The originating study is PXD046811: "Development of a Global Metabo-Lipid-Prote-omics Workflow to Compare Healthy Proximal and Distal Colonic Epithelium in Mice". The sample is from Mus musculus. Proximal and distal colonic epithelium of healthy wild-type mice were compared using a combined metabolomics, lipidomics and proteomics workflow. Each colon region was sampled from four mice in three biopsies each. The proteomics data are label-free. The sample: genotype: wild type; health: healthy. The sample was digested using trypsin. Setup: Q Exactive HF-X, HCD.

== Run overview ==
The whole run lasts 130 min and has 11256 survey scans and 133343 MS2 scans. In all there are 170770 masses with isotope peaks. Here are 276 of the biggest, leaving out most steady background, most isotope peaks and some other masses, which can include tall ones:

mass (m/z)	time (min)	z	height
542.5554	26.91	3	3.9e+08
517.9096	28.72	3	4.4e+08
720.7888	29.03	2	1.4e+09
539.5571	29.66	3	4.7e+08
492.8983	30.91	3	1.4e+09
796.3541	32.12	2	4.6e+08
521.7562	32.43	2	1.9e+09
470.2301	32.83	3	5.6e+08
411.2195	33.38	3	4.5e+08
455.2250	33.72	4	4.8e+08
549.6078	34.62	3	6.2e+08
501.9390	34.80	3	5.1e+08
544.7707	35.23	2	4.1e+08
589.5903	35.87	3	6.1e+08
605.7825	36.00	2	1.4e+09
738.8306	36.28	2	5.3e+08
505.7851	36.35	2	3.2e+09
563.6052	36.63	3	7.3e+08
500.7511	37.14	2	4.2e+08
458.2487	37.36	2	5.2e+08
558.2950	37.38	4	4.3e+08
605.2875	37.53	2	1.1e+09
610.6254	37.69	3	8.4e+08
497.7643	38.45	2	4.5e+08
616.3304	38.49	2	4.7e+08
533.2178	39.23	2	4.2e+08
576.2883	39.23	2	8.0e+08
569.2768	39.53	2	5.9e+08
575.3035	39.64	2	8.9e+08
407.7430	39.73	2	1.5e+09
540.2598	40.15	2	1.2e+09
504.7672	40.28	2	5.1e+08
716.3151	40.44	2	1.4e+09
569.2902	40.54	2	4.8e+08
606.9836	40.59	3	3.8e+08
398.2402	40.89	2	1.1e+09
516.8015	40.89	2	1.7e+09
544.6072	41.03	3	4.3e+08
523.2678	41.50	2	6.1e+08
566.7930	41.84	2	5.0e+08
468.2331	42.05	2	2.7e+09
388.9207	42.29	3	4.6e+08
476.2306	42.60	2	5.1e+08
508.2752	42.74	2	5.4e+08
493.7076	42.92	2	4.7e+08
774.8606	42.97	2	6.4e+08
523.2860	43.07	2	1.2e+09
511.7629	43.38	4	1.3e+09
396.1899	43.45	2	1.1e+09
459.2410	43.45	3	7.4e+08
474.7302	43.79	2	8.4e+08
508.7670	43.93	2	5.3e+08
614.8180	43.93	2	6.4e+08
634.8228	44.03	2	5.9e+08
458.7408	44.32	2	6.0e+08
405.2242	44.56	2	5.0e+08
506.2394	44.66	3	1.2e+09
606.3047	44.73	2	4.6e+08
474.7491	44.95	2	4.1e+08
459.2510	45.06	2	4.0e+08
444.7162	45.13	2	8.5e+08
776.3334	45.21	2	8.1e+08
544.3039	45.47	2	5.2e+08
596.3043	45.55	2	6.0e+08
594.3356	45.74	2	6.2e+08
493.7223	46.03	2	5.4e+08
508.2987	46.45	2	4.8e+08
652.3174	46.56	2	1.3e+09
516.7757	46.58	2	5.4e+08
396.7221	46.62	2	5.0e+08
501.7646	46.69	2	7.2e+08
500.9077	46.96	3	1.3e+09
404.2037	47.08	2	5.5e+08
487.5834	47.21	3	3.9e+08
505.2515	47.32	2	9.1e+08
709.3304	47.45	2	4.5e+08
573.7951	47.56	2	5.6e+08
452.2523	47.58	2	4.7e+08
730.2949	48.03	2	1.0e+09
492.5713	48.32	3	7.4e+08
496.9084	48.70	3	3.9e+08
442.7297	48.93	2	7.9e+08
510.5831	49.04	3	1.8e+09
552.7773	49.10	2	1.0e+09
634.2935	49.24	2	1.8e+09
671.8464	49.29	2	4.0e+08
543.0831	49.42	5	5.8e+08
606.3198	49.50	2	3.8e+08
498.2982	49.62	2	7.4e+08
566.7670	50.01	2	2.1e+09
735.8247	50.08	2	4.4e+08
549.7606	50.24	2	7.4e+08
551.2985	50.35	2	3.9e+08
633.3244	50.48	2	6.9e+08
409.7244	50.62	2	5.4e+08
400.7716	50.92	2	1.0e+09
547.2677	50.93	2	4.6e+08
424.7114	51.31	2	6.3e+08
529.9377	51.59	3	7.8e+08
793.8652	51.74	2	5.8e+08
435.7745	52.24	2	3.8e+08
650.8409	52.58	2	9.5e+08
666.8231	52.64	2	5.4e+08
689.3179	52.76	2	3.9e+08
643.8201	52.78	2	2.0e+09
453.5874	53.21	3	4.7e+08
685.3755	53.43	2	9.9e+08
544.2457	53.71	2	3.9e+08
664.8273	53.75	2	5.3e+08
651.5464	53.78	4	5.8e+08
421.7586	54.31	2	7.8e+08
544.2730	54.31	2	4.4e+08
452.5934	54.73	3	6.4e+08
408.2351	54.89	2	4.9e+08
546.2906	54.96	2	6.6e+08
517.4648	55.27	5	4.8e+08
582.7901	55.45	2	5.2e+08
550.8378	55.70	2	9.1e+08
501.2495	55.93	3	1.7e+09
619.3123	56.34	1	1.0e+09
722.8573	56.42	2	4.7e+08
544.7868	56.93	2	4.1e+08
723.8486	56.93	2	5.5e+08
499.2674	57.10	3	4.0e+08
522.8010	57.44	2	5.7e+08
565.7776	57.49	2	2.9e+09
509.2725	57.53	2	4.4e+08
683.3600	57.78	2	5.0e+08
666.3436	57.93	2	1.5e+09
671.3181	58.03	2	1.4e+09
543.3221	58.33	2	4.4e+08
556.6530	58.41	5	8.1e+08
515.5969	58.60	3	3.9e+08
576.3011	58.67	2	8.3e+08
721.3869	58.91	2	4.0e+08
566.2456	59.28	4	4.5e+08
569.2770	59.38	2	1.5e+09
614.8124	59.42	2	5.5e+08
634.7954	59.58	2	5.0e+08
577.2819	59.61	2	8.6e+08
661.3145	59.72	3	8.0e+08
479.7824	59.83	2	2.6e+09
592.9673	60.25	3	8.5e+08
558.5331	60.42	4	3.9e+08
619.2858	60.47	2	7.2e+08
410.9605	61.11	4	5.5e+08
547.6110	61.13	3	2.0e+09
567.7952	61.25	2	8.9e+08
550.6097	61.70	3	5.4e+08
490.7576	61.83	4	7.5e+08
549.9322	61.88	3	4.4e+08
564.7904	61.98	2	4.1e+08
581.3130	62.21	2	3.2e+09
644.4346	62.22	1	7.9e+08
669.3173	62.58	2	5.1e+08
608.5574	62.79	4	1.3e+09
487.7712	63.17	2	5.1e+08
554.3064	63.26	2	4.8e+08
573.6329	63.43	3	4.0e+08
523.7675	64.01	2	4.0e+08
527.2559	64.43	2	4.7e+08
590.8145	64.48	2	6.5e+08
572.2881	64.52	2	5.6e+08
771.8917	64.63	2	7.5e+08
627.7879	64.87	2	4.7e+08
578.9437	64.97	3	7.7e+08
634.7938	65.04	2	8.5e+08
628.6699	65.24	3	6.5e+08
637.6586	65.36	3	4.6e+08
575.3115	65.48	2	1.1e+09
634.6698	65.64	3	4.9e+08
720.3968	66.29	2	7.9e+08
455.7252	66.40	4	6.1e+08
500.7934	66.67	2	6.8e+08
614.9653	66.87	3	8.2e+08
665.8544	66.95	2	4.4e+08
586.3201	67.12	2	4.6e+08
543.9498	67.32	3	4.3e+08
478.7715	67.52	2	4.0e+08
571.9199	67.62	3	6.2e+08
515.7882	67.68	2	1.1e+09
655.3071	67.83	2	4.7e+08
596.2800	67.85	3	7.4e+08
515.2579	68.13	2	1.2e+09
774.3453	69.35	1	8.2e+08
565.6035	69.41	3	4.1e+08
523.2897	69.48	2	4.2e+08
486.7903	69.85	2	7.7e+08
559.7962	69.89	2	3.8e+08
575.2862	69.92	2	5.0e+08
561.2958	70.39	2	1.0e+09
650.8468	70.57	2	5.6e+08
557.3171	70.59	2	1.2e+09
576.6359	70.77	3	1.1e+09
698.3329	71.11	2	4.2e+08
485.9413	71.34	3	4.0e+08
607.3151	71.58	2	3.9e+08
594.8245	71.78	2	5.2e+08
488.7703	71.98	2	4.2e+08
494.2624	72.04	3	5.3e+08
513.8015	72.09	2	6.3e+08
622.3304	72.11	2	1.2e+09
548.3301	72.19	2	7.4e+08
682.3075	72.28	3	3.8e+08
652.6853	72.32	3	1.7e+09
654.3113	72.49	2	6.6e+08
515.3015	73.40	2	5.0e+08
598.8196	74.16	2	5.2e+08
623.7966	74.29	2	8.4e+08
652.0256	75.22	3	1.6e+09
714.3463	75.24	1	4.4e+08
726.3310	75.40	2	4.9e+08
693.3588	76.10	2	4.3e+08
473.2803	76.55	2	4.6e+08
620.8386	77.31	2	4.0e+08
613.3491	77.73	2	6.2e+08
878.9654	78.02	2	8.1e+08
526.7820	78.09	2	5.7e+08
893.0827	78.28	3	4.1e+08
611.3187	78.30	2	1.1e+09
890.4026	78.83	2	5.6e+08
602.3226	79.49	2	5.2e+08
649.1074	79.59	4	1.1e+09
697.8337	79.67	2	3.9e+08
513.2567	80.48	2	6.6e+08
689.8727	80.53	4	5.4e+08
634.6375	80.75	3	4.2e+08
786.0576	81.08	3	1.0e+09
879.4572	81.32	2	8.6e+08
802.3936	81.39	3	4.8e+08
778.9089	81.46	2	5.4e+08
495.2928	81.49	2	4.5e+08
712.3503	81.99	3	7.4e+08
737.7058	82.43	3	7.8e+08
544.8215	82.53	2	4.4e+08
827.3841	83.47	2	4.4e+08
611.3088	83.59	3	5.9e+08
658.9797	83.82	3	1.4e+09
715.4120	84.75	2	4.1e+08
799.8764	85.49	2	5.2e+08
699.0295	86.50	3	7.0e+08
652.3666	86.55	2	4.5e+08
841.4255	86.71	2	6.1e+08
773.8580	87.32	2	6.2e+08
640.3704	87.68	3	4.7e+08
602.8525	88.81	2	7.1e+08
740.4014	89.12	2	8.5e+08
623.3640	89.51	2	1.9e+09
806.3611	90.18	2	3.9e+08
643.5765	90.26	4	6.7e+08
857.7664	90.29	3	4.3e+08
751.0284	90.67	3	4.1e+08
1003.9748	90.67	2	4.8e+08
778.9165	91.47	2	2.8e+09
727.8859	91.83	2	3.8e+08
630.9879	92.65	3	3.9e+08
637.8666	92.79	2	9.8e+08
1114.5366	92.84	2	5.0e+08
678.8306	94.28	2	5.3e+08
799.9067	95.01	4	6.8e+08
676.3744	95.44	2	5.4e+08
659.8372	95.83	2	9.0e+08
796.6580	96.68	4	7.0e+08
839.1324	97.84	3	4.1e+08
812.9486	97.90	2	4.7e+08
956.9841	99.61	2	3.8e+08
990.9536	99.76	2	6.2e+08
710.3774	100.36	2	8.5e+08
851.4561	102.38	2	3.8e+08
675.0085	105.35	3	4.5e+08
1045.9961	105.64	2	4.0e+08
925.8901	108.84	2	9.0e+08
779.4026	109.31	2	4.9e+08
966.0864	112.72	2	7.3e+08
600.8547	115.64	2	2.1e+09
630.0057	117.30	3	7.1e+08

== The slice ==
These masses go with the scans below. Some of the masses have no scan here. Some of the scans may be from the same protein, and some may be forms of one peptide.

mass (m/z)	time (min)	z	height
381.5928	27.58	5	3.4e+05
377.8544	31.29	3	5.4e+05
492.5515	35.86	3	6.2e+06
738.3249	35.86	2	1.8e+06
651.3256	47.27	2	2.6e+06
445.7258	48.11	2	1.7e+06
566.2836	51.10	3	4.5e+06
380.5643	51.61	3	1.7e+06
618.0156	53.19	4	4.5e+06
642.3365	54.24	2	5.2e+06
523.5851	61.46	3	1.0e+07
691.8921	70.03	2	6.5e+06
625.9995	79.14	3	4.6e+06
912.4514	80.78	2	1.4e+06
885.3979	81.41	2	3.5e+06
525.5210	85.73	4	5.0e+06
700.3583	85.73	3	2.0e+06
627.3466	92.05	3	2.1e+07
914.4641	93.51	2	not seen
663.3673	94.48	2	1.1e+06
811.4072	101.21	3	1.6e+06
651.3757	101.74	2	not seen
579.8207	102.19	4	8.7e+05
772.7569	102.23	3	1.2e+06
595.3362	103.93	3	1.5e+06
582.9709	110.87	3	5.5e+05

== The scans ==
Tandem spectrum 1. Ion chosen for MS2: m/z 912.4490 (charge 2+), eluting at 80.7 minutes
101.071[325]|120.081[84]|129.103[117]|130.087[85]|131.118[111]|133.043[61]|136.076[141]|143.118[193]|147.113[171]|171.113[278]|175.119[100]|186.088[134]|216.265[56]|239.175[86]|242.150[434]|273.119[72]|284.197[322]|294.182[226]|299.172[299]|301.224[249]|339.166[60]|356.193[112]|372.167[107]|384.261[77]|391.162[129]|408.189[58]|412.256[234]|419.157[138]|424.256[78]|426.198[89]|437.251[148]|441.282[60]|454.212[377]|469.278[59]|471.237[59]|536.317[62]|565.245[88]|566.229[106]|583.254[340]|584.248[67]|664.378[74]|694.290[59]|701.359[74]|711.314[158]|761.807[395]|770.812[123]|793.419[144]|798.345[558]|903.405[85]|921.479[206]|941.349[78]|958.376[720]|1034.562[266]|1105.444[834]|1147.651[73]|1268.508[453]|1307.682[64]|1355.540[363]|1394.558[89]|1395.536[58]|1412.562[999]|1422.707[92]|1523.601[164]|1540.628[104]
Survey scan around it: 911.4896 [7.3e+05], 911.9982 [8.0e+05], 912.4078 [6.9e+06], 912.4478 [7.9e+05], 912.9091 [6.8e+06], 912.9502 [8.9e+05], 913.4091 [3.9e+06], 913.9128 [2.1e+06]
Marked peaks: y1 +R at 175.119, y3 +YV at 437.251, y4 +V at 536.317, y5 +Q at 664.378, y6 +E at 793.419, y7 +Q at 921.479, y8 +L at 1034.562, y9 +I at 1147.651, y10 +C[Carbamidomethyl] at 1307.682, y11 +D at 1422.707, b3 +AAV at 242.150, b8 at 903.405, Q immonium at 101.071, C(cam) immonium at 133.043, Y immonium at 136.076
Match: AAVC[Carbamidomethyl]DC[Carbamidomethyl]ILQEQVYVR - 0.90
Source protein: Large ribosomal subunit protein mL65 (Mrps30, Q9D0G0)
Likely interfering peptide: LGIQGSYFC[Carbamidomethyl]SQEC[Carbamidomethyl]FK [z=2] - y1 at 147.113, b2 at 171.113, b3 at 284.197, y2 at 294.182, b4 at 412.256, y3 at 454.212, b5 at 469.278, y4 at 583.254, y5 at 711.314, y6 at 798.345, y7 at 958.376, y8 at 1105.444, y9 at 1268.508, y10 at 1355.540, y11 at 1412.562, y12 at 1540.628

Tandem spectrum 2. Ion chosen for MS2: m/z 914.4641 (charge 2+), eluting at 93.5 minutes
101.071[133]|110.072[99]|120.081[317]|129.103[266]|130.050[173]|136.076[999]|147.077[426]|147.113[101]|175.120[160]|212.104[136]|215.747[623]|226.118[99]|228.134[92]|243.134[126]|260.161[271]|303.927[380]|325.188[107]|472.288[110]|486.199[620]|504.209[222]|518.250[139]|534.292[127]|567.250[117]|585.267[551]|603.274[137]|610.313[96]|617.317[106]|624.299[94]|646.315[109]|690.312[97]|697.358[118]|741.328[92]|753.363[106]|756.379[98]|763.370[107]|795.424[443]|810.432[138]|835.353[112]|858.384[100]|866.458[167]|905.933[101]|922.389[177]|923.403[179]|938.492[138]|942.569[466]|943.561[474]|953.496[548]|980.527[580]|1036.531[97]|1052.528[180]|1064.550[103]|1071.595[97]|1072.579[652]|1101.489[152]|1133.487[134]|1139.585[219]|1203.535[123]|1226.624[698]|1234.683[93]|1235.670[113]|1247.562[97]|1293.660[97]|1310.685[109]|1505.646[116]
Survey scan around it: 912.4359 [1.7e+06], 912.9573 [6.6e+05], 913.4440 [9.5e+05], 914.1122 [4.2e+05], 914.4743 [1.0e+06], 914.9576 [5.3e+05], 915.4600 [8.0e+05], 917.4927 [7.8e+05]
Marked peaks: y1 +Q at 147.077, y2 +L at 260.161, y5 +NGS at 518.250, y6 +Q at 646.315, b4 at 534.292, b5 +Y at 697.358, b6 +L at 810.432, b7 +Q at 938.492, b10 +MLQ at 1310.685, y1-NH3 at 130.050, y2-NH3 at 243.134, b8-NH3 at 1052.528, b10-NH3 at 1293.660, Q immonium at 101.071, Y immonium at 136.076
Match: LYKEYLQMLQNGSLQ - 0.90
Source protein: Cysteine--tRNA ligase, cytoplasmic (Cars1, Q9ER72)

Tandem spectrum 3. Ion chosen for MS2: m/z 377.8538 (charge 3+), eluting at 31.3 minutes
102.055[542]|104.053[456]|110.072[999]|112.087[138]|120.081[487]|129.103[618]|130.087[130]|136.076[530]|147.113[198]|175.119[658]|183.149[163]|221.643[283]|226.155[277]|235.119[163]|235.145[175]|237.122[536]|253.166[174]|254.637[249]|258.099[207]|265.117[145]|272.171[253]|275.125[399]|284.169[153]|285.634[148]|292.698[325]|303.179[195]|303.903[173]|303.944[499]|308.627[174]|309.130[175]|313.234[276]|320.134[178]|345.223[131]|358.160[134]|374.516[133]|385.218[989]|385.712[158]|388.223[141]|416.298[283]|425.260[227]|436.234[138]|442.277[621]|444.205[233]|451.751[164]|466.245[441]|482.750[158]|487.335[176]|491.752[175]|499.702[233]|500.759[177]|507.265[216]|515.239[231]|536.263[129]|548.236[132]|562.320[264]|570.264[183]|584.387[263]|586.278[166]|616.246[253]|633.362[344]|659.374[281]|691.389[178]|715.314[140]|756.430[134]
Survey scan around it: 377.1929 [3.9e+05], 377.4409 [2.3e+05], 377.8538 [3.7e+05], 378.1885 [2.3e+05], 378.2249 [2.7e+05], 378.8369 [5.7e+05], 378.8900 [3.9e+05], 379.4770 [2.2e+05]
Marked peaks: y1 +R at 175.119, y3 +LH at 425.260, y4 +H at 562.320, y5 +A at 633.362, y6 2+ +H at 385.712, y7 2+ +T at 436.234, y8 2+ +E at 500.759, y8-H2O 2+ at 491.752, E immonium at 102.055, M immonium at 104.053, H immonium at 110.072, R-NH3 immonium at 112.087
Match: METHAHLHR - 0.99
Source protein: Bifunctional UDP-N-acetylglucosamine 2-epimerase/N-acetylmannosamine kinase (Gne, Q3UW64)
Likely interfering peptide: IRDPHGPFAAC[Carbamidomethyl]HK [z=4] - y1 at 147.113, y2 at 284.169, b3 at 385.218, y3 at 444.205, y4 at 515.239, y5 at 586.278

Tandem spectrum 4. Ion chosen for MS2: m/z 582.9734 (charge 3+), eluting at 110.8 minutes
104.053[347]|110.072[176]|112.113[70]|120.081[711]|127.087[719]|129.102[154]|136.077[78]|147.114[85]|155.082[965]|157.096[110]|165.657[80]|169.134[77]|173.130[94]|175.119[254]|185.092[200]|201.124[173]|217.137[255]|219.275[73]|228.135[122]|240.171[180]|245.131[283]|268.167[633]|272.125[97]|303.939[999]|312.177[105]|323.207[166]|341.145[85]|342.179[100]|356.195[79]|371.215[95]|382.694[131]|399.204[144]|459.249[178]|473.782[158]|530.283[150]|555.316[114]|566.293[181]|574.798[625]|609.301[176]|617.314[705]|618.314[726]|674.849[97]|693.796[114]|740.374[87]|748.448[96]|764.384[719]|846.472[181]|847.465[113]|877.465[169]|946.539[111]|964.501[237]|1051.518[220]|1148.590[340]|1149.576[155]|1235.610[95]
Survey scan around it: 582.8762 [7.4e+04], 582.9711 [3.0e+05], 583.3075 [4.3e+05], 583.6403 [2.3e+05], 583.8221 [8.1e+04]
Marked peaks: y1 +R at 175.119, y2 +H at 312.177, y3 +F at 459.249, y4 +A at 530.283, y5 +S at 617.314, y6 +F at 764.384, y6 2+ at 382.694, y7 +L at 877.465, y8 +S at 964.501, y9 +S at 1051.518, y10 +P at 1148.590, y10 2+ at 574.798, y11 +S at 1235.610, y11 2+ at 618.314, y12 2+ +L at 674.849, y13 2+ +M at 740.374, b2 +GP at 155.082, b3 +L at 268.167, b4 +M at 399.204, y10-NH3 2+ at 566.293, y11-H2O 2+ at 609.301, a2 at 127.087, a3 at 240.171, internal SP-CO at 157.096, internal LS-CO at 173.130, internal SP at 185.092, internal LS at 201.124, internal LM-CO at 217.137, internal LM at 245.131, internal SPS at 272.125, M immonium at 104.053, H immonium at 110.072, F immonium at 120.081
Match: GPLMLSPSSLFSAFHR - 0.99
Source protein: Phosphatidate phosphatase LPIN2 (Lpin2, Q99PI5)

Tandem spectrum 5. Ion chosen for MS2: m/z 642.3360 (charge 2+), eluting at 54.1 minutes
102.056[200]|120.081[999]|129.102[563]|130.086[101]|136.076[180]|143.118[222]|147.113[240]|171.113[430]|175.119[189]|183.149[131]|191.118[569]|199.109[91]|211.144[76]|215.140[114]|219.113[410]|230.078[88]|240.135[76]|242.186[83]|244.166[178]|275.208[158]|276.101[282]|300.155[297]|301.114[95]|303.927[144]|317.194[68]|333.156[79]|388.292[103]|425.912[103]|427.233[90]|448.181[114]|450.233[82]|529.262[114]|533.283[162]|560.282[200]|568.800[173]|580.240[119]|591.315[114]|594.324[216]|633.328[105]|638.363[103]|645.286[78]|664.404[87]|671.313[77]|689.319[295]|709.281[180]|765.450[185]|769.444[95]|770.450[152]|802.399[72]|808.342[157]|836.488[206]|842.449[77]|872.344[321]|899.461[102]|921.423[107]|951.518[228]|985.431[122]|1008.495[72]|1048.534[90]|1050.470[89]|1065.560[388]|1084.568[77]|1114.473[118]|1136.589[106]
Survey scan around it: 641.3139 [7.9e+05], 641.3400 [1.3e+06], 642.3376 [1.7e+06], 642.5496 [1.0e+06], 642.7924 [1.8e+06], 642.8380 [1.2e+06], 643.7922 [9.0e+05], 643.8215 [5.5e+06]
Marked peaks: y1 +K at 147.113, y2 +P at 244.166, y9 at 951.518, b3 +QGF at 333.156, y1-H2O at 129.102, y1-NH3 at 130.086, p-H2O 2+ at 633.328, F immonium at 120.081, Y immonium at 136.076
Match: QGFAYSTATIPK - 0.90
Source protein: a variant or close relative of Sickle tail protein (Skt, A2AQ25)
Likely interfering peptide: QKDIFAM[Oxidation]DDKSENEPIENEAAR [z=4] - y1 at 175.119, y3 at 317.194, y5 at 560.282, y6 at 689.319, y8 at 899.461

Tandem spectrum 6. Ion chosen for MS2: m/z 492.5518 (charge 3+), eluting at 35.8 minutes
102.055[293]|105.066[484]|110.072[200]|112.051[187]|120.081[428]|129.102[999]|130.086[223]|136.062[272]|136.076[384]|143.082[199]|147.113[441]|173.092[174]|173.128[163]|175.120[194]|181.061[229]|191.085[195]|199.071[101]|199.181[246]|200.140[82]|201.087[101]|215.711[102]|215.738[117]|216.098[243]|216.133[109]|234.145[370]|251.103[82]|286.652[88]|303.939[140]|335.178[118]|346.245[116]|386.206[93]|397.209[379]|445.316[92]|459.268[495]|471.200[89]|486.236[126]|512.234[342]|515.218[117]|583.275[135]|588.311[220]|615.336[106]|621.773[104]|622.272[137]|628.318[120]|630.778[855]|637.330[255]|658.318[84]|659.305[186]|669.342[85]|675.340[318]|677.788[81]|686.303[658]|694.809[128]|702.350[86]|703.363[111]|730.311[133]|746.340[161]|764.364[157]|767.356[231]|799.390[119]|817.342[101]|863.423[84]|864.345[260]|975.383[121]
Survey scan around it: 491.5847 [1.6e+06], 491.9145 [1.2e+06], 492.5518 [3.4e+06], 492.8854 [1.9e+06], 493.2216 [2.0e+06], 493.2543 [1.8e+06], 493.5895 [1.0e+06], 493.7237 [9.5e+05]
Marked peaks: y1 +K at 147.113, y2 +S at 234.145, y3 +Y at 397.209, y4 +D at 512.234, y5 +F at 659.305, y6 +S at 746.340, y10 2+ at 630.778, y11 2+ +Q at 694.809, b2 +SQ at 216.098, b6 at 730.311, b7 +S at 817.342, y1-H2O at 129.102, y1-NH3 at 130.086, y2-H2O at 216.133, y10-H2O 2+ at 621.773, y10-NH3 2+ at 622.272, b2-NH3 at 199.071, internal YS at 251.103, internal NRED at 515.218, E immonium at 102.055, F immonium at 120.081, Y immonium at 136.076
Match: SQNREDSFDYSK - 0.99
Source protein: Tight junction protein 2 (Tjp2, Q9Z0U1)

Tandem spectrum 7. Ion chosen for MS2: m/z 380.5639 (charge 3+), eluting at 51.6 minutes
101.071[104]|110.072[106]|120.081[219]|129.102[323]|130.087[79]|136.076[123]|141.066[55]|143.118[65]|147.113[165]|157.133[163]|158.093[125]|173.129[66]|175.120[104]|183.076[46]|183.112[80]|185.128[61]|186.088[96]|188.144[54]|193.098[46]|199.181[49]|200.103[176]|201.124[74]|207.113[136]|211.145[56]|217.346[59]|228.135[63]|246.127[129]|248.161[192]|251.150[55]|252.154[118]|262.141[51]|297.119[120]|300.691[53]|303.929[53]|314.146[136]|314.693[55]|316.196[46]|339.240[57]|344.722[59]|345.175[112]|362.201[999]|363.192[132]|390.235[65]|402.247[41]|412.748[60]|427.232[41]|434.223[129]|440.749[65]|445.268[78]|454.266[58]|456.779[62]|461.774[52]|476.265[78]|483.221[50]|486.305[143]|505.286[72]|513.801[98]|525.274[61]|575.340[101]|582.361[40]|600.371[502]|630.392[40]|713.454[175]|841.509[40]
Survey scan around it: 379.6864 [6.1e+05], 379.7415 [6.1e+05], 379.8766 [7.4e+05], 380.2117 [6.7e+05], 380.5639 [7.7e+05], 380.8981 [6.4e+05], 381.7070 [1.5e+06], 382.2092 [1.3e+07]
Marked peaks: y1 +K at 147.113, y2 +D at 262.141, y3 +K at 390.235, y5 +PL at 600.371, y5 2+ at 300.691, y6 +L at 713.454, y7 +Q at 841.509, y8 2+ +A at 456.779, y9 2+ +N at 513.801, b2 +IN at 228.135, b4 +AQ at 427.232, y1-H2O at 129.102, y1-NH3 at 130.087, y5-H2O at 582.361, y7-NH3 2+ at 412.748, y9-NH3 2+ at 505.286, internal NAQ at 314.146, internal PLK at 339.240, internal PLKD at 454.266, Q immonium at 101.071
Match: INAQLPLKDK - 0.99
Source protein: Dephospho-CoA kinase domain-containing protein (Dcakd, Q8BHC4)

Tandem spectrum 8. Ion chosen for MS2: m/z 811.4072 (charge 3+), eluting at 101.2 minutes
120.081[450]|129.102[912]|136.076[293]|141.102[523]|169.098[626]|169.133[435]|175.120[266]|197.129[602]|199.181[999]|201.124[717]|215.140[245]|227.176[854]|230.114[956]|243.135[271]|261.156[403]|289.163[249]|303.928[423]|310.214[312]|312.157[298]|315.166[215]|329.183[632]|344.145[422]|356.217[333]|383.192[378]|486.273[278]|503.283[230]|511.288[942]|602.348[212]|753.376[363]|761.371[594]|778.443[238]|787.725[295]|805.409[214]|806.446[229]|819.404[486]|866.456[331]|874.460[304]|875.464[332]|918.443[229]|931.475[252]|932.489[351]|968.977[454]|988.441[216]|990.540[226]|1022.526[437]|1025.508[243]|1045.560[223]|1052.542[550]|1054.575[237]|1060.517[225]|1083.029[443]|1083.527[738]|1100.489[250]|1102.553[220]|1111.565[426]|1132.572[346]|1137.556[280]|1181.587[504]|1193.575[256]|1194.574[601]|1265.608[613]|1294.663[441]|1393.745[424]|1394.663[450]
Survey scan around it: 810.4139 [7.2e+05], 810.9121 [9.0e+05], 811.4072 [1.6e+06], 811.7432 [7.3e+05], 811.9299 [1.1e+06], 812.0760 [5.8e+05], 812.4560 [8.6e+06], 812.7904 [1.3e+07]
Marked peaks: y2 +NK at 261.156, y4 +EL at 503.283, y5 +V at 602.348, y8 +AEE at 931.475, y9 +E at 1060.517, y15 2+ at 918.443, y16 2+ +T at 968.977, y17 2+ +I at 1025.508, y18 2+ +D at 1083.029, y19 2+ +V at 1132.572, y20 3+ +P at 787.725, b2 +AP at 169.098, b4 +VD at 383.192, y1-H2O at 129.102, y4-H2O 2+ at 243.135, a2 at 141.102, p-H2O 3+ at 805.409, internal PVD at 312.157, F immonium at 120.081, y18 2+ iso1 at 1083.527
Match: APVDITGQFEKWEAEEVELNK - 0.99
Source protein: Cysteine--tRNA ligase, cytoplasmic (Cars1, Q9ER72)
Likely interfering peptide: LLEAGDFIC[Carbamidomethyl]QALNR [z=2] - y1 at 175.120, b2 at 227.176, y2 at 289.163, b3 at 356.217, y6 at 761.371, y7 at 874.460, y10 at 1193.575

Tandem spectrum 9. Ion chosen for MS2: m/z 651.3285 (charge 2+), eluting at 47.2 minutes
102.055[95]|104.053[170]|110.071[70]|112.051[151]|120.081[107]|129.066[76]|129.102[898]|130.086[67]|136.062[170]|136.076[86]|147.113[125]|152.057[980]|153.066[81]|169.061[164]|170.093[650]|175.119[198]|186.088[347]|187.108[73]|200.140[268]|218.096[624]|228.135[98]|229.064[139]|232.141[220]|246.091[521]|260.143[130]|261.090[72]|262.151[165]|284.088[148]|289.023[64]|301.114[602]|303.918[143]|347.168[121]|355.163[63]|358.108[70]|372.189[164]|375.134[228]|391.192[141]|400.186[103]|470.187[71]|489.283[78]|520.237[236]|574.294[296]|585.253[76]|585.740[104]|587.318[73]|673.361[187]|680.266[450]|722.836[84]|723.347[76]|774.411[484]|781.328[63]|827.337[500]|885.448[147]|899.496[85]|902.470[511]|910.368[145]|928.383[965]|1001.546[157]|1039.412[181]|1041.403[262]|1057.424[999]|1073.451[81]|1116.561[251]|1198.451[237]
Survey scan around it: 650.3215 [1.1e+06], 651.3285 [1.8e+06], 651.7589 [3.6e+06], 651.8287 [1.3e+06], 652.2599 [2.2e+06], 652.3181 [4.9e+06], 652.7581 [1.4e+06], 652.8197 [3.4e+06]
Marked peaks: y1 +R at 175.119, y2 +G at 232.141, y3 +D at 347.168, y5 +NI at 574.294, y6 +V at 673.361, y7 +T at 774.411, y8 +Q at 902.470, y9 +V at 1001.546, y10 +D at 1116.561, b2 +GQ at 186.088, b3 +D at 301.114, b4 +V at 400.186, y8-NH3 at 885.448, b2-NH3 at 169.061, b3-NH3 at 284.088, a4 at 372.189
Match: GQDVQTVNIDGR - 0.99
Source protein: Sickle tail protein (Skt, A2AQ25)
Likely interfering peptide: NMETFC[Carbamidomethyl]EESR [z=2] - b2 at 246.091, y2 at 262.151, b3 at 375.134, y3 at 391.192, y4 at 520.237, y5 at 680.266, y6 at 827.337, y7 at 928.383, y8 at 1057.424

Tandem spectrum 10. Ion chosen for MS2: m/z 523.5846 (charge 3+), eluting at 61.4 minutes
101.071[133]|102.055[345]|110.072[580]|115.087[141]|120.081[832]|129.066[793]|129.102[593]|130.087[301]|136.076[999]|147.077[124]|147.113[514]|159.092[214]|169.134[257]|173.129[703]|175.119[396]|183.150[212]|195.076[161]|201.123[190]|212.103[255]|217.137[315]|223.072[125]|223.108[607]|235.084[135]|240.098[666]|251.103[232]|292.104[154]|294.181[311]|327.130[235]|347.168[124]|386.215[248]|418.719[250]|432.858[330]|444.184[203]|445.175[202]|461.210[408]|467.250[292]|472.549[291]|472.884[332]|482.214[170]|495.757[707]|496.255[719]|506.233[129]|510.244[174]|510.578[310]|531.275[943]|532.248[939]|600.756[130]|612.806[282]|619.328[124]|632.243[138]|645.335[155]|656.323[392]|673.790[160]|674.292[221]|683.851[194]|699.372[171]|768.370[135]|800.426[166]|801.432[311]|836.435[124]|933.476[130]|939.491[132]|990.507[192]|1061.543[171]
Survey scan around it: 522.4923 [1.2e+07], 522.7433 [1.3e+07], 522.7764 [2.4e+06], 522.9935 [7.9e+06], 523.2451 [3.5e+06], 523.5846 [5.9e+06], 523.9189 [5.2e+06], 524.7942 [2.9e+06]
Marked peaks: y1 +K at 147.113, y2 +F at 294.181, y5 +ELY at 699.372, y6 +H at 836.435, y6 2+ at 418.719, y7 +P at 933.476, y7 2+ at 467.250, y8 +G at 990.507, y8 2+ at 495.757, y9 +A at 1061.543, y9 2+ at 531.275, y10 2+ +Y at 612.806, y11 2+ +S at 656.323, y1-H2O at 129.102, y1-NH3 at 130.087, b2-H2O at 240.098, b3-H2O at 327.130, a1 at 102.055, internal AG at 129.066, internal SY-CO at 223.108, internal SY at 251.103, Q immonium at 101.071, H immonium at 110.072, F immonium at 120.081, Y immonium at 136.076, y8 2+ iso1 at 496.255
Match: EQSYAGPHELYFK - 0.99
Source protein: Bifunctional UDP-N-acetylglucosamine 2-epimerase/N-acetylmannosamine kinase (Gne, Q3UW64)

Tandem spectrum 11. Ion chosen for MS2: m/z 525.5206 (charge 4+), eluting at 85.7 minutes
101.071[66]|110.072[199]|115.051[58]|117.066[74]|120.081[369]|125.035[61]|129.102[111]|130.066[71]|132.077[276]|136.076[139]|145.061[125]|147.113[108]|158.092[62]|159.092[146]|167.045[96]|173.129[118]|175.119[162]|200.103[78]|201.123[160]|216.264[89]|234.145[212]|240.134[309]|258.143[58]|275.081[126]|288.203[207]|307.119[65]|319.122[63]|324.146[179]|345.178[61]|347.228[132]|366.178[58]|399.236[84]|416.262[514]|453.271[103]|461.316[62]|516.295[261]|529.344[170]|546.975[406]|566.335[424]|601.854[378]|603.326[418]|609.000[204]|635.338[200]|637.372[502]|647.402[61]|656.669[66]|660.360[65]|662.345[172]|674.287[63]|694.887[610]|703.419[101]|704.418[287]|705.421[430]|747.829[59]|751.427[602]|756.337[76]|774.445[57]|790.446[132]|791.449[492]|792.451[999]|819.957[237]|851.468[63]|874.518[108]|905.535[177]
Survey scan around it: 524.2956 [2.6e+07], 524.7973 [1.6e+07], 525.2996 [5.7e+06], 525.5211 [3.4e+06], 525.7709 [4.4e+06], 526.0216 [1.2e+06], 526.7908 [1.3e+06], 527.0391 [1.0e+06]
Marked peaks: y1 +R at 175.119, y2 +L at 288.203, y3 +Q at 416.262, y4 +L at 529.344, y7 +PTF at 874.518, y9 2+ +TR at 566.335, y10 2+ +A at 601.854, y11 2+ +A at 637.372, y12 2+ +D at 694.887, y13 2+ +L at 751.427, y14 2+ +H at 819.957, y14 3+ at 546.975, y15 3+ +W at 609.000, y16 3+ +C[Carbamidomethyl] at 662.345, b2 +NC[Carbamidomethyl] at 275.081, y1-NH3 at 158.092, y3-NH3 at 399.236, internal WH at 324.146, internal HLD at 366.178, Q immonium at 101.071, H immonium at 110.072, F immonium at 120.081, W immonium at 159.092
Match: NC[Carbamidomethyl]WHLDAATRPTFLQLR - 0.99
Source protein: Tyrosine-protein kinase CSK (Csk, P41241)
Likely interfering peptide: GSLSGWILSK [z=2] - b2 at 145.061, y1 at 147.113, y2 at 234.145, b3 at 258.143, b4 at 345.178, y3 at 347.228, y6 at 703.419, y7 at 790.446

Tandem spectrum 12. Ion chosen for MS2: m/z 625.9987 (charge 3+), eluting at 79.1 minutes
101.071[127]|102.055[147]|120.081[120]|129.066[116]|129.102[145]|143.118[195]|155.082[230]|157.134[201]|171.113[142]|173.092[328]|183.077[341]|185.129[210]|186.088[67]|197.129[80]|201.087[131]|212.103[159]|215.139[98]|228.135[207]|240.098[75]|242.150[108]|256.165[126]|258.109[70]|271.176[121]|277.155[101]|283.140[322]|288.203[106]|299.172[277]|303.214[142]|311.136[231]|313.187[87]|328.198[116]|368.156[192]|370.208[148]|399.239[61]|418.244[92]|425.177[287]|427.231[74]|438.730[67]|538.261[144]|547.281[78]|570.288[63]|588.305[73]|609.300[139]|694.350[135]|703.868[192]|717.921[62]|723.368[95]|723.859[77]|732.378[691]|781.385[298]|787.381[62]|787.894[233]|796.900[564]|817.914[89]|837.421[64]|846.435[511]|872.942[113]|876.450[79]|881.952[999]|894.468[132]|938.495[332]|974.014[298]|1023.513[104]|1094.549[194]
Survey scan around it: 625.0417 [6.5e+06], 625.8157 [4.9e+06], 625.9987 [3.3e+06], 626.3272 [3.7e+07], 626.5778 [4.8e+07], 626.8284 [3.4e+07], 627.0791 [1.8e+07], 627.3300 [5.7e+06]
Marked peaks: no ion series assigned
Match: no peptide assigned

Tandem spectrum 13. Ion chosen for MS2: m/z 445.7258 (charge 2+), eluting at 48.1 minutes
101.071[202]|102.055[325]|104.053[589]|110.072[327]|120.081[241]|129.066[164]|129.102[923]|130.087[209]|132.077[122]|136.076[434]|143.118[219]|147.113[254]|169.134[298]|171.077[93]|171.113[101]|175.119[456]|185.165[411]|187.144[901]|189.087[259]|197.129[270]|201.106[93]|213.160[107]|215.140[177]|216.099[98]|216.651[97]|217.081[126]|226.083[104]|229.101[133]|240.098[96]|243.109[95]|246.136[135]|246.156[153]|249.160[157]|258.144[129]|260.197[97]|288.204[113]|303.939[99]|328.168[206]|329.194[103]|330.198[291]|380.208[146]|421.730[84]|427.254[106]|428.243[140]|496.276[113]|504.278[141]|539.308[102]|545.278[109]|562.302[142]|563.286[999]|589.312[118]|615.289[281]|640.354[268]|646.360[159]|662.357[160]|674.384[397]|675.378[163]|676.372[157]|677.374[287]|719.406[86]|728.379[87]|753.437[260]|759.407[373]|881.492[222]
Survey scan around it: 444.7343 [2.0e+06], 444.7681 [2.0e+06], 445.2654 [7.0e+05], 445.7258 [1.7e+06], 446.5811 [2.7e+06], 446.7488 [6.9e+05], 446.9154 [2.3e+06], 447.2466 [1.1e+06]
Marked peaks: y1 +K at 147.113, y5 at 563.286, y6 +V at 662.357, y7 +P at 759.407, y7 2+ at 380.208, b2 +MP at 229.101, b3 +V at 328.168, y1-H2O at 129.102, y1-NH3 at 130.087, y5-H2O at 545.278, a2 at 201.106, M immonium at 104.053
Match: MPVPMTSK - 0.99
Source protein: Sickle tail protein (Skt, A2AQ25)
Likely interfering peptide: VLNQQLTNHIR [z=3] - y1 at 175.119, b2 at 213.160, y2 at 288.204, y4 at 539.308, y5 at 640.354, y6 at 753.437, y7 at 881.492

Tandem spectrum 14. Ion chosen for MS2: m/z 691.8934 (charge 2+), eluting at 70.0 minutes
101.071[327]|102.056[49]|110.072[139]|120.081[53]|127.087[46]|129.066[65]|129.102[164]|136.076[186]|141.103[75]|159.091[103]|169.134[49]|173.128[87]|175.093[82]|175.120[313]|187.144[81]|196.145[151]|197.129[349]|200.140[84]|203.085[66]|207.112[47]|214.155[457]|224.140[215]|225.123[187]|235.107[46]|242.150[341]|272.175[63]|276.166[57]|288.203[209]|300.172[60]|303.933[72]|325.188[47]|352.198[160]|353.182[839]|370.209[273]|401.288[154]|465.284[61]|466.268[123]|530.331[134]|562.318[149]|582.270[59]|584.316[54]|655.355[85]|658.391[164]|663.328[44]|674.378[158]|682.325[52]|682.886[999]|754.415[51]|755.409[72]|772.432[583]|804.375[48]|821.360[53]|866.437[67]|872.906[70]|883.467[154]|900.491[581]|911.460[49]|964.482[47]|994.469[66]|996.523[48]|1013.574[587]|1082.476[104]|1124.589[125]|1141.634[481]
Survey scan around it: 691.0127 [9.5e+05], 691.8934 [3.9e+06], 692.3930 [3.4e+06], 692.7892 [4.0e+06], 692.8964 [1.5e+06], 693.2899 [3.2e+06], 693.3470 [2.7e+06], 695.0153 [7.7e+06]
Marked peaks: y1 +R at 175.120, y2 +L at 288.203, y3 +I at 401.288, y4 +E at 530.331, y5 +Q at 658.391, y6 +N at 772.432, y7 +Q at 900.491, y8 +L at 1013.574, y9 +Q at 1141.634, b2 +QL at 242.150, b3 +Q at 370.209, y6-H2O at 754.415, y6-NH3 at 755.409, y7-NH3 at 883.467, y9-H2O 2+ at 562.318, b2-H2O at 224.140, b2-NH3 at 225.123, b3-H2O at 352.198, b3-NH3 at 353.182, b4-H2O at 465.284, b4-NH3 at 466.268, b8-H2O at 964.482, a1 at 101.071, a2 at 214.155, p-H2O 2+ at 682.886, E immonium at 102.056
Match: QLQLQNQEILR - 0.99
Source protein: Sickle tail protein (Skt, A2AQ25)

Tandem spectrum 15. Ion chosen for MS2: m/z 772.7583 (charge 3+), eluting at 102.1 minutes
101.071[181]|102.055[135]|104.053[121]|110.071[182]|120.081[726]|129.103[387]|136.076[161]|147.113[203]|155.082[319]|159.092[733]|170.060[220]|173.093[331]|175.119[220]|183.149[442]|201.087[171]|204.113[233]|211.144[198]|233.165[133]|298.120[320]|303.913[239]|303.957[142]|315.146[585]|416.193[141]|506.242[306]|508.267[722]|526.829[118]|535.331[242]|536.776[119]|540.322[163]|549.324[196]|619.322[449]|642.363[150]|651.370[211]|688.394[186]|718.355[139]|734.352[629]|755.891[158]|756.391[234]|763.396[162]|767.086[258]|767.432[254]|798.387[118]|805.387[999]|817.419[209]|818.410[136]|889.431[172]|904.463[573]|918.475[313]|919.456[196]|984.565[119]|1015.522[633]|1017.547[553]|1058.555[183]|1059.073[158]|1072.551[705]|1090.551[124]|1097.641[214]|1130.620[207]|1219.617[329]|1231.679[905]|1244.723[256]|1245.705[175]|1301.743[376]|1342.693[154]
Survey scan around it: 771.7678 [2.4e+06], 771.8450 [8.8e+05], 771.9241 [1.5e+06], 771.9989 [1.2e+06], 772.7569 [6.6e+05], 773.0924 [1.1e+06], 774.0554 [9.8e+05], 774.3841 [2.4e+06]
Marked peaks: y1 +R at 175.119, y4 +AME at 506.242, y5 +I at 619.322, y6 +D at 734.352, y7 +A at 805.387, y8 +I at 918.475, y9 +P at 1015.522, y9 2+ at 508.267, y10 +G at 1072.551, y10 2+ at 536.776, y11 +F at 1219.617, b2 +EA at 201.087, b9 at 984.565, b10 +L at 1097.641, b10 2+ at 549.324, b11 +F at 1244.723, b12 +G at 1301.743, b12 2+ at 651.370, b10-H2O 2+ at 540.322, b12-H2O 2+ at 642.363, a1 at 102.055, a2 at 173.093, p-NH3 3+ at 767.086, internal GP at 155.082, internal PI-CO at 183.149, internal PI at 211.144, M immonium at 104.053, F immonium at 120.081
Match: EAGFKRPVVLFGPIADIAMER - 0.99
Source protein: Tight junction protein 2 (Tjp2, Q9Z0U1)
Likely interfering peptide: WQTLLSVDDLVEK [z=2] - y1 at 147.113, b2 at 315.146, b3 at 416.193, y8 at 904.463, y9 at 1017.547, y11 at 1231.679

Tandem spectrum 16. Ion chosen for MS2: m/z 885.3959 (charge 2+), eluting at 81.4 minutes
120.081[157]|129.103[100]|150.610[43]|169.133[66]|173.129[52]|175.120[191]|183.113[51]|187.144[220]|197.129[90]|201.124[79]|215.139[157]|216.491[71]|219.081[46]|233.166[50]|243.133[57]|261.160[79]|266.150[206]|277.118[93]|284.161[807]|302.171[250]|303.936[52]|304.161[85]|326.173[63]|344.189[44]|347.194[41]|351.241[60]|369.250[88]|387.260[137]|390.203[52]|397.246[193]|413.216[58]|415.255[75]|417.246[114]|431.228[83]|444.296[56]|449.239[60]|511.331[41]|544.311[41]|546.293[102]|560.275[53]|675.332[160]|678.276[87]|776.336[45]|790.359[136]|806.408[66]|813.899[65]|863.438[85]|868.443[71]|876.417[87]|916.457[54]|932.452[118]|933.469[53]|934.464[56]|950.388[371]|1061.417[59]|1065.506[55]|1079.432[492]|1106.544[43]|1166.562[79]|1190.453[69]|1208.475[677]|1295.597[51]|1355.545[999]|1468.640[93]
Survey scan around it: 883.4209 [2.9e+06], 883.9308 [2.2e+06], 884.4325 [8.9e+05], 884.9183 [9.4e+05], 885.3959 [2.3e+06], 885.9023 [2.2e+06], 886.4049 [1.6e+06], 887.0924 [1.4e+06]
Marked peaks: y1 +R at 175.120, y2 +E at 304.161, y3 +L at 417.246, y4 +E at 546.293, y5 +E at 675.332, y6 +D at 790.359, y7 +C[Carbamidomethyl] at 950.388, y8 +E at 1079.432, y9 +E at 1208.475, y10 +F at 1355.545, y10 2+ at 678.276, y11 +I at 1468.640, b2 +LS at 201.124, b3 +T at 302.171, b4 +I at 415.255, y8-H2O at 1061.417, y12-H2O 2+ at 776.336, b2-H2O at 183.113, b3-H2O at 284.161, b4-H2O at 397.246, b5-H2O at 544.311, a2 at 173.129, a4 at 387.260, internal TI-CO at 187.144, internal TI-H2O at 197.129, internal TI at 215.139, internal IF-CO at 233.166, internal EL at 243.133, internal IF at 261.160, internal FE at 277.118, internal IFE at 390.203, internal STIF at 449.239, F immonium at 120.081
Match: LSTIFEEC[Carbamidomethyl]DEELER - 0.99
Source protein: Sickle tail protein (Skt, A2AQ25)

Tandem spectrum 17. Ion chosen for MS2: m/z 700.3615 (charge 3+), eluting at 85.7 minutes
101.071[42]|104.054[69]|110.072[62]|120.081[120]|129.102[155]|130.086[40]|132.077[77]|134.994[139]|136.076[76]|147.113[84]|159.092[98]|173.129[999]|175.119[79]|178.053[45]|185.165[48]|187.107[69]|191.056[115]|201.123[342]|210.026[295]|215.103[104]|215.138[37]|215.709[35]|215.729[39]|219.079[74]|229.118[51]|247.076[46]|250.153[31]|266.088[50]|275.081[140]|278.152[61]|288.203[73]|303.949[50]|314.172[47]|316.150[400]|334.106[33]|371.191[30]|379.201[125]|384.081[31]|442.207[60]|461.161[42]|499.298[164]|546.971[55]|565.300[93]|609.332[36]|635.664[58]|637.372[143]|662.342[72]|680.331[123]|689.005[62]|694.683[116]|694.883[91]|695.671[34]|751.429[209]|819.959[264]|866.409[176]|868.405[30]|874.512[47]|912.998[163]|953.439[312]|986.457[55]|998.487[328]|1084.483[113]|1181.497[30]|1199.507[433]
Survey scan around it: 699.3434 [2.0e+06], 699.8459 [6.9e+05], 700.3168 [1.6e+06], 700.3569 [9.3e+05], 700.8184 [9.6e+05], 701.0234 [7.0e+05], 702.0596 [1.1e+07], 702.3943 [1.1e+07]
The same neutral mass as scan 11, in a different charge state and at about the same time. The peaks in common include that scan's y2, y7, y11 2+, y12 2+, y13 2+, y14 2+, y14 3+ and y16 3+.
Marked peaks: y1 +R at 175.119, y2 +L at 288.203, y7 at 874.512, y11 2+ at 637.372, y12 2+ +D at 694.883, y13 2+ +L at 751.429, y14 2+ +H at 819.959, y14 3+ at 546.971, y15 2+ +W at 912.998, y16 3+ +C[Carbamidomethyl] at 662.342, b2 +NC[Carbamidomethyl] at 275.081, b3 +W at 461.161, p-NH3 3+ at 694.683, internal LDAA at 371.191, Q immonium at 101.071, H immonium at 110.072, F immonium at 120.081, W immonium at 159.092
Match: NC[Carbamidomethyl]WHLDAATRPTFLQLR - 0.99
Source protein: Tyrosine-protein kinase CSK (Csk, P41241)
Likely interfering peptide: SIDMSWDSVTMK [z=2] - y1 at 147.113, b2 at 201.123, y2 at 278.152, b3 at 316.150, y3 at 379.201, y5 at 565.300, y6 at 680.331, y7 at 866.409, y8 at 953.439, y9 at 1084.483, y10 at 1199.507

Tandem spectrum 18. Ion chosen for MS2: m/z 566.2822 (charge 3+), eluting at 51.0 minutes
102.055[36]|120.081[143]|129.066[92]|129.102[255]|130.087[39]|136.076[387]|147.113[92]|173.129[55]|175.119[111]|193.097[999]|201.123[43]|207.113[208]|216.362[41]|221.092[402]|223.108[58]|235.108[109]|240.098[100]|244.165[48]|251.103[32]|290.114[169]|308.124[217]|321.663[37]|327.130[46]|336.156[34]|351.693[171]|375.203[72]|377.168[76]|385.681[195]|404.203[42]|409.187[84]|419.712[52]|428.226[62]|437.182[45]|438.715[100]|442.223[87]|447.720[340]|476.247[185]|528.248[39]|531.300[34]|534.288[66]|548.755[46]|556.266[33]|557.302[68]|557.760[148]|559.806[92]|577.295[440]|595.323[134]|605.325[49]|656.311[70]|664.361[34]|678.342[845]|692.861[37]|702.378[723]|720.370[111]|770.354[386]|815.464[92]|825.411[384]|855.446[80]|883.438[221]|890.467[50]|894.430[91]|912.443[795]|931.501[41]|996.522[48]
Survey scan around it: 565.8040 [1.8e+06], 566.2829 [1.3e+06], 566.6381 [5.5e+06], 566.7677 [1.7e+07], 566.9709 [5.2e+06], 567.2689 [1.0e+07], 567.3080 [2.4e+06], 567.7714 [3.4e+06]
Against scan 10, this peptide measures about 128.09 Da heavier. The peaks in common include that scan's y1. Moved by the same mass, divided by the ion's charge: that scan's y7 2+ to 531.300 (y8 2+ here), y8 2+ to 559.806 (y9 2+ here), y9 2+ to 595.323 (y10 2+ here), y11 2+ to 720.370 (y12 2+ here).
Marked peaks: y1 +K at 147.113, y8 2+ at 531.300, y9 2+ +G at 559.806, y10 2+ +A at 595.323, y12 2+ +SY at 720.370, y1-H2O at 129.102, y1-NH3 at 130.087, b2-H2O at 240.098, b3-H2O at 327.130, a1 at 102.055, F immonium at 120.081, Y immonium at 136.076
Match: EQSYAGPHELYFKK - 0.90
Source protein: Bifunctional UDP-N-acetylglucosamine 2-epimerase/N-acetylmannosamine kinase (Gne, Q3UW64)
Likely interfering peptide: DGRGAAQNIIPASTGAAK [z=3] - y6 at 534.288, y7 at 605.325, b7 at 656.311, y8 at 702.378, b8 at 770.354, y9 at 815.464, b9 at 883.438, b10 at 996.522

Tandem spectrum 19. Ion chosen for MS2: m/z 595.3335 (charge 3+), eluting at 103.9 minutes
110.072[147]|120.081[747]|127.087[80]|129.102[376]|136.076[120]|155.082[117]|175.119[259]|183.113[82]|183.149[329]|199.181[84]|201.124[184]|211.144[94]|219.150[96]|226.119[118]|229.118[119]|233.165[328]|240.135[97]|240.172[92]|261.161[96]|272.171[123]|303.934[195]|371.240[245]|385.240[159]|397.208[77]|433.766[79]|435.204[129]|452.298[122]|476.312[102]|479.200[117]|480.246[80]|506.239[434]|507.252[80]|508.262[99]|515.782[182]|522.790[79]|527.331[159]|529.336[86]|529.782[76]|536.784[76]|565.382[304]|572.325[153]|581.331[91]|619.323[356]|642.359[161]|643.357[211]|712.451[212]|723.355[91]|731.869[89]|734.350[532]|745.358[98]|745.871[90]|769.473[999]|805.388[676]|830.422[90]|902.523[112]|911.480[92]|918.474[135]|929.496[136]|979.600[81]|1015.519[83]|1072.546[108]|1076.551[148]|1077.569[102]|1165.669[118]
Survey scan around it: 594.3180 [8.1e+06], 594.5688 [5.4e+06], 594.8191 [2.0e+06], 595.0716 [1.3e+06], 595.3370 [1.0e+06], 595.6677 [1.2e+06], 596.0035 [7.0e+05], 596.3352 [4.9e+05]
Compared with scan 15, this peptide measures about 532.27 Da lighter. Shared peaks include that scan's y4, y5, y6, y7, y8, y9, y9 2+ and y10. Moved by the same mass, divided by the ion's charge: that scan's b9 to 452.298 (b4 here), b11 to 712.451 (b6 here), b12 to 769.473 (b7 here), b12 2+ to 385.240 (b7 2+ here).
Marked peaks: y1 +R at 175.119, y3 +ME at 435.204, y4 +A at 506.239, y5 +I at 619.323, y6 +D at 734.350, y7 +A at 805.388, y8 +I at 918.474, y9 +P at 1015.519, y9 2+ at 508.262, y10 +G at 1072.546, b4 at 452.298, b5 +L at 565.382, b6 +F at 712.451, b7 +G at 769.473, b7 2+ at 385.240, b8 2+ +P at 433.766, b11 +IAD at 1165.669, internal GP-CO at 127.087, internal GP at 155.082, internal PI-CO at 183.149, internal DI-CO at 201.124, internal PI at 211.144, internal DI at 229.118, internal LF-CO at 233.165, internal LF at 261.161, internal PIAD at 397.208, internal PIADIA at 581.331, F immonium at 120.081
Match: RPVVLFGPIADIAMER - 0.99
Source protein: Tight junction protein 2 (Tjp2, Q9Z0U1)

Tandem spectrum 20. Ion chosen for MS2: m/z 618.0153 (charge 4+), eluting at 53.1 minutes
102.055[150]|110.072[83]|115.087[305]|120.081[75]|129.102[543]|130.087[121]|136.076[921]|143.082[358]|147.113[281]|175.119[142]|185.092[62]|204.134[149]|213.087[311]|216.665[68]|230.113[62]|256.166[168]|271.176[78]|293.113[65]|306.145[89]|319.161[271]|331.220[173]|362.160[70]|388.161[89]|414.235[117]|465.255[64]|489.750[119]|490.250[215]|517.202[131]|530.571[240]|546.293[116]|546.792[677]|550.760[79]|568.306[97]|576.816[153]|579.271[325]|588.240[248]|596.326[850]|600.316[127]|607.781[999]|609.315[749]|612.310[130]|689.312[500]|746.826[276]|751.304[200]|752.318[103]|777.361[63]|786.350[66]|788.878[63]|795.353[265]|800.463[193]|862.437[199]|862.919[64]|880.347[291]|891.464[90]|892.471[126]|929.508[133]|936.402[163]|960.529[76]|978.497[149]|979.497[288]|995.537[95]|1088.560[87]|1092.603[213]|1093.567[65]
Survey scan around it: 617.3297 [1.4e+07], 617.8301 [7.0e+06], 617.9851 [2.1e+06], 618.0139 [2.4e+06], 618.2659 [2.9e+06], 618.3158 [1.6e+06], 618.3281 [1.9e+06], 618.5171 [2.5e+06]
Marked peaks: y1 +R at 175.119, y2 +R at 331.220, y4 +YD at 609.315, y9 2+ at 550.760, y10 2+ +G at 579.271, y11 2+ +G at 607.781, y12 2+ +Y at 689.312, y13 2+ +D at 746.826, y14 2+ +P at 795.353, y14 3+ at 530.571, b3 +SYH at 388.161, b4 +E at 517.202, b5 +A at 588.240, b6 +Y at 751.304, b7 +E at 880.347, y14-H2O 2+ at 786.350, internal SP at 185.092, internal PD at 213.087, internal YE at 293.113, E immonium at 102.055, H immonium at 110.072, Y immonium at 136.076
Match: SYHEAYEPDYGGGYSPSYDRR - 0.99
Source protein: Tight junction protein 2 (Tjp2, Q9Z0U1)

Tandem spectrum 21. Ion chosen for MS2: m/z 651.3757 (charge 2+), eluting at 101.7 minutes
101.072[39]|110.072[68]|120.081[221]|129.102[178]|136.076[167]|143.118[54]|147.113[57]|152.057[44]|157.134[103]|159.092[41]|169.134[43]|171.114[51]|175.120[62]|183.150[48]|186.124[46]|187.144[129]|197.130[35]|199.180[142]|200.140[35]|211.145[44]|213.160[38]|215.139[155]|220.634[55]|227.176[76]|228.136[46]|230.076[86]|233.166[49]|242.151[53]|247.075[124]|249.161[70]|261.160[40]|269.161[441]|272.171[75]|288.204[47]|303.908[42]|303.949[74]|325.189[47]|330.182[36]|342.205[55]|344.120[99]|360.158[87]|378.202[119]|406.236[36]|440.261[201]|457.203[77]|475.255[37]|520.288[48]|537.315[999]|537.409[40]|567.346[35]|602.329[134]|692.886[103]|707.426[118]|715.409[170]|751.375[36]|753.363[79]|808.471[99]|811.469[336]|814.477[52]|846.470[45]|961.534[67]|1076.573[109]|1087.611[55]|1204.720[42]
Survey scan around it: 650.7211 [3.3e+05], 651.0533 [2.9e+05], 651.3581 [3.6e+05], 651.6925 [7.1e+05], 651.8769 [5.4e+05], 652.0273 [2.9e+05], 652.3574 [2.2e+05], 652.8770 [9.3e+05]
Marked peaks: y1 +R at 175.120, y2 +P at 272.171, y7 at 811.469, y7 2+ at 406.236, y9 +YI at 1087.611, b2 +TL at 215.139, b3 +Y at 378.202, b2-H2O at 197.130, a2 at 187.144, Y immonium at 136.076
Match: TLYIPILSEPR - 0.99
Source protein: LysM and putative peptidoglycan-binding domain-containing protein 1 (Lysmd1, Q9D0E3)

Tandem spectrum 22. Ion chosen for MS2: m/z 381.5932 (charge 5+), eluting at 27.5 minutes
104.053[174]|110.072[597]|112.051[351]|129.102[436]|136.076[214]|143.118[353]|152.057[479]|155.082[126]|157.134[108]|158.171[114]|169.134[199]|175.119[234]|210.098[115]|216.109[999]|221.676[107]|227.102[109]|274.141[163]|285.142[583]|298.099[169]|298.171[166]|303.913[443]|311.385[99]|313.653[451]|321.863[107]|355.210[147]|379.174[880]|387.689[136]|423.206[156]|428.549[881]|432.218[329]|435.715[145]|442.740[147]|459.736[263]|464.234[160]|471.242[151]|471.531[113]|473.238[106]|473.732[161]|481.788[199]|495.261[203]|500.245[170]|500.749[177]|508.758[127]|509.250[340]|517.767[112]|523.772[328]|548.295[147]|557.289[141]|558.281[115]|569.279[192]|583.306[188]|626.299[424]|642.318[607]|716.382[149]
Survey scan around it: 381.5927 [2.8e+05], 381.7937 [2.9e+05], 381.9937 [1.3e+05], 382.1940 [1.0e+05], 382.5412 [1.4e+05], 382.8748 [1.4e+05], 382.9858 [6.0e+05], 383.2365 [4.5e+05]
Marked peaks: y1 +R at 175.119, y3 +QE at 432.218, y4 +H at 569.279, y4 2+ at 285.142, y5 +G at 626.299, y5 2+ at 313.653, y6 2+ +M at 379.174, y7 2+ +I at 435.715, y8 2+ +A at 471.242, b9 2+ at 517.767, b4-NH3 at 500.245, b6-NH3 2+ at 387.689, b7-NH3 2+ at 423.206, b8-H2O 2+ at 473.238, b8-NH3 2+ at 473.732, b9-H2O 2+ at 508.758, b9-NH3 2+ at 509.250, M immonium at 104.053, H immonium at 110.072, Y immonium at 136.076
Match: QKYPHHATAIMGHQER - 0.90
Source protein: Sickle tail protein (Skt, A2AQ25)

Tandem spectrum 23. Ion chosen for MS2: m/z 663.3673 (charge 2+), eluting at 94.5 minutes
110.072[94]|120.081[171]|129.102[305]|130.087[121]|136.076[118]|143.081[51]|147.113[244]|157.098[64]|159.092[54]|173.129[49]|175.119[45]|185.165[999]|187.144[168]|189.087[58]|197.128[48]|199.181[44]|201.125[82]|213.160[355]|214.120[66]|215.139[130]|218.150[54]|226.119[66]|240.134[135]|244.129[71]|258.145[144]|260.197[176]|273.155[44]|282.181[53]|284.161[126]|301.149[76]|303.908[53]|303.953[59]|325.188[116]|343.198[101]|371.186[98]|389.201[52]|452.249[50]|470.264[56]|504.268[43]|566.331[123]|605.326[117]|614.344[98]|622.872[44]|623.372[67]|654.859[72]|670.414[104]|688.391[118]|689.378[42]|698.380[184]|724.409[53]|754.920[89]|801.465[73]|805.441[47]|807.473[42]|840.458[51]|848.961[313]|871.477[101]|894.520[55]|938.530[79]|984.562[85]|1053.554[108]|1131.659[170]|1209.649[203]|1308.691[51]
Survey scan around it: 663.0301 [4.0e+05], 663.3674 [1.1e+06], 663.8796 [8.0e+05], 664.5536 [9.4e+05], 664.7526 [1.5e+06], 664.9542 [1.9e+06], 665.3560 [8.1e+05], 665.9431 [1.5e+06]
Marked peaks: no ion series assigned
Match: unidentified

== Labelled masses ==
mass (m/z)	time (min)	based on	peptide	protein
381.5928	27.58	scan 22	QKYPHHATAIMGHQER	Skt
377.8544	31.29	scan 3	METHAHLHR	Gne
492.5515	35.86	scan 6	SQNREDSFDYSK	Tjp2
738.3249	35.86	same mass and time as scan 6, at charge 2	SQNREDSFDYSK	Tjp2
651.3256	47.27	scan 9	GQDVQTVNIDGR	Skt
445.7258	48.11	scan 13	MPVPMTSK	Skt
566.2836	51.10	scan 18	EQSYAGPHELYFKK	Gne
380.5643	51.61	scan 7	INAQLPLKDK	Dcakd
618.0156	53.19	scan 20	SYHEAYEPDYGGGYSPSYDRR	Tjp2
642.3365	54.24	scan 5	QGFAYSTATIPK	a variant or close relative of Skt
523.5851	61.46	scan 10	EQSYAGPHELYFK	Gne
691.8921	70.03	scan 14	QLQLQNQEILR	Skt
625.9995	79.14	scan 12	unlabelled	-
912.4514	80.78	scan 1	AAVC[Carbamidomethyl]DC[Carbamidomethyl]ILQEQVYVR	Mrps30
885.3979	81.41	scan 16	LSTIFEEC[Carbamidomethyl]DEELER	Skt
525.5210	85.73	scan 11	NC[Carbamidomethyl]WHLDAATRPTFLQLR	Csk
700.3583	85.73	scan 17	NC[Carbamidomethyl]WHLDAATRPTFLQLR	Csk
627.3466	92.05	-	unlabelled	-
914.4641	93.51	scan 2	LYKEYLQMLQNGSLQ	Cars1
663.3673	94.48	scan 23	unlabelled	-
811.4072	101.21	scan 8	APVDITGQFEKWEAEEVELNK	Cars1
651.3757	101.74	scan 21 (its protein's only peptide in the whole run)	TLYIPILSEPR	Lysmd1 (rests on one peptide)
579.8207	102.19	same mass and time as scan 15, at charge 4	EAGFKRPVVLFGPIADIAMER	Tjp2
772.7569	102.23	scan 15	EAGFKRPVVLFGPIADIAMER	Tjp2
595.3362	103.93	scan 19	RPVVLFGPIADIAMER	Tjp2
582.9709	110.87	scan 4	GPLMLSPSSLFSAFHR	Lpin2

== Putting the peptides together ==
- Scans 2 and 8: 2 peptides of Cysteine--tRNA ligase, cytoplasmic (Cars1, Q9ER72). These scans cover residues 555-575 and 817-831 of its 831 residues.
- Scans 3, 10 and 18: 3 peptides of Bifunctional UDP-N-acetylglucosamine 2-epimerase/N-acetylmannosamine kinase (Gne, Q3UW64). These scans cover residues 1-23 of its 753 residues.
- Scans 5, 9, 13, 14, 16 and 22: 6 peptides of Sickle tail protein (Skt, A2AQ25) or of its close relatives.
- Scans 6, 15, 19 and 20: 4 peptides of Tight junction protein 2 (Tjp2, Q9Z0U1). These scans cover residues 225-245, 708-728 and 982-993 of its 1167 residues.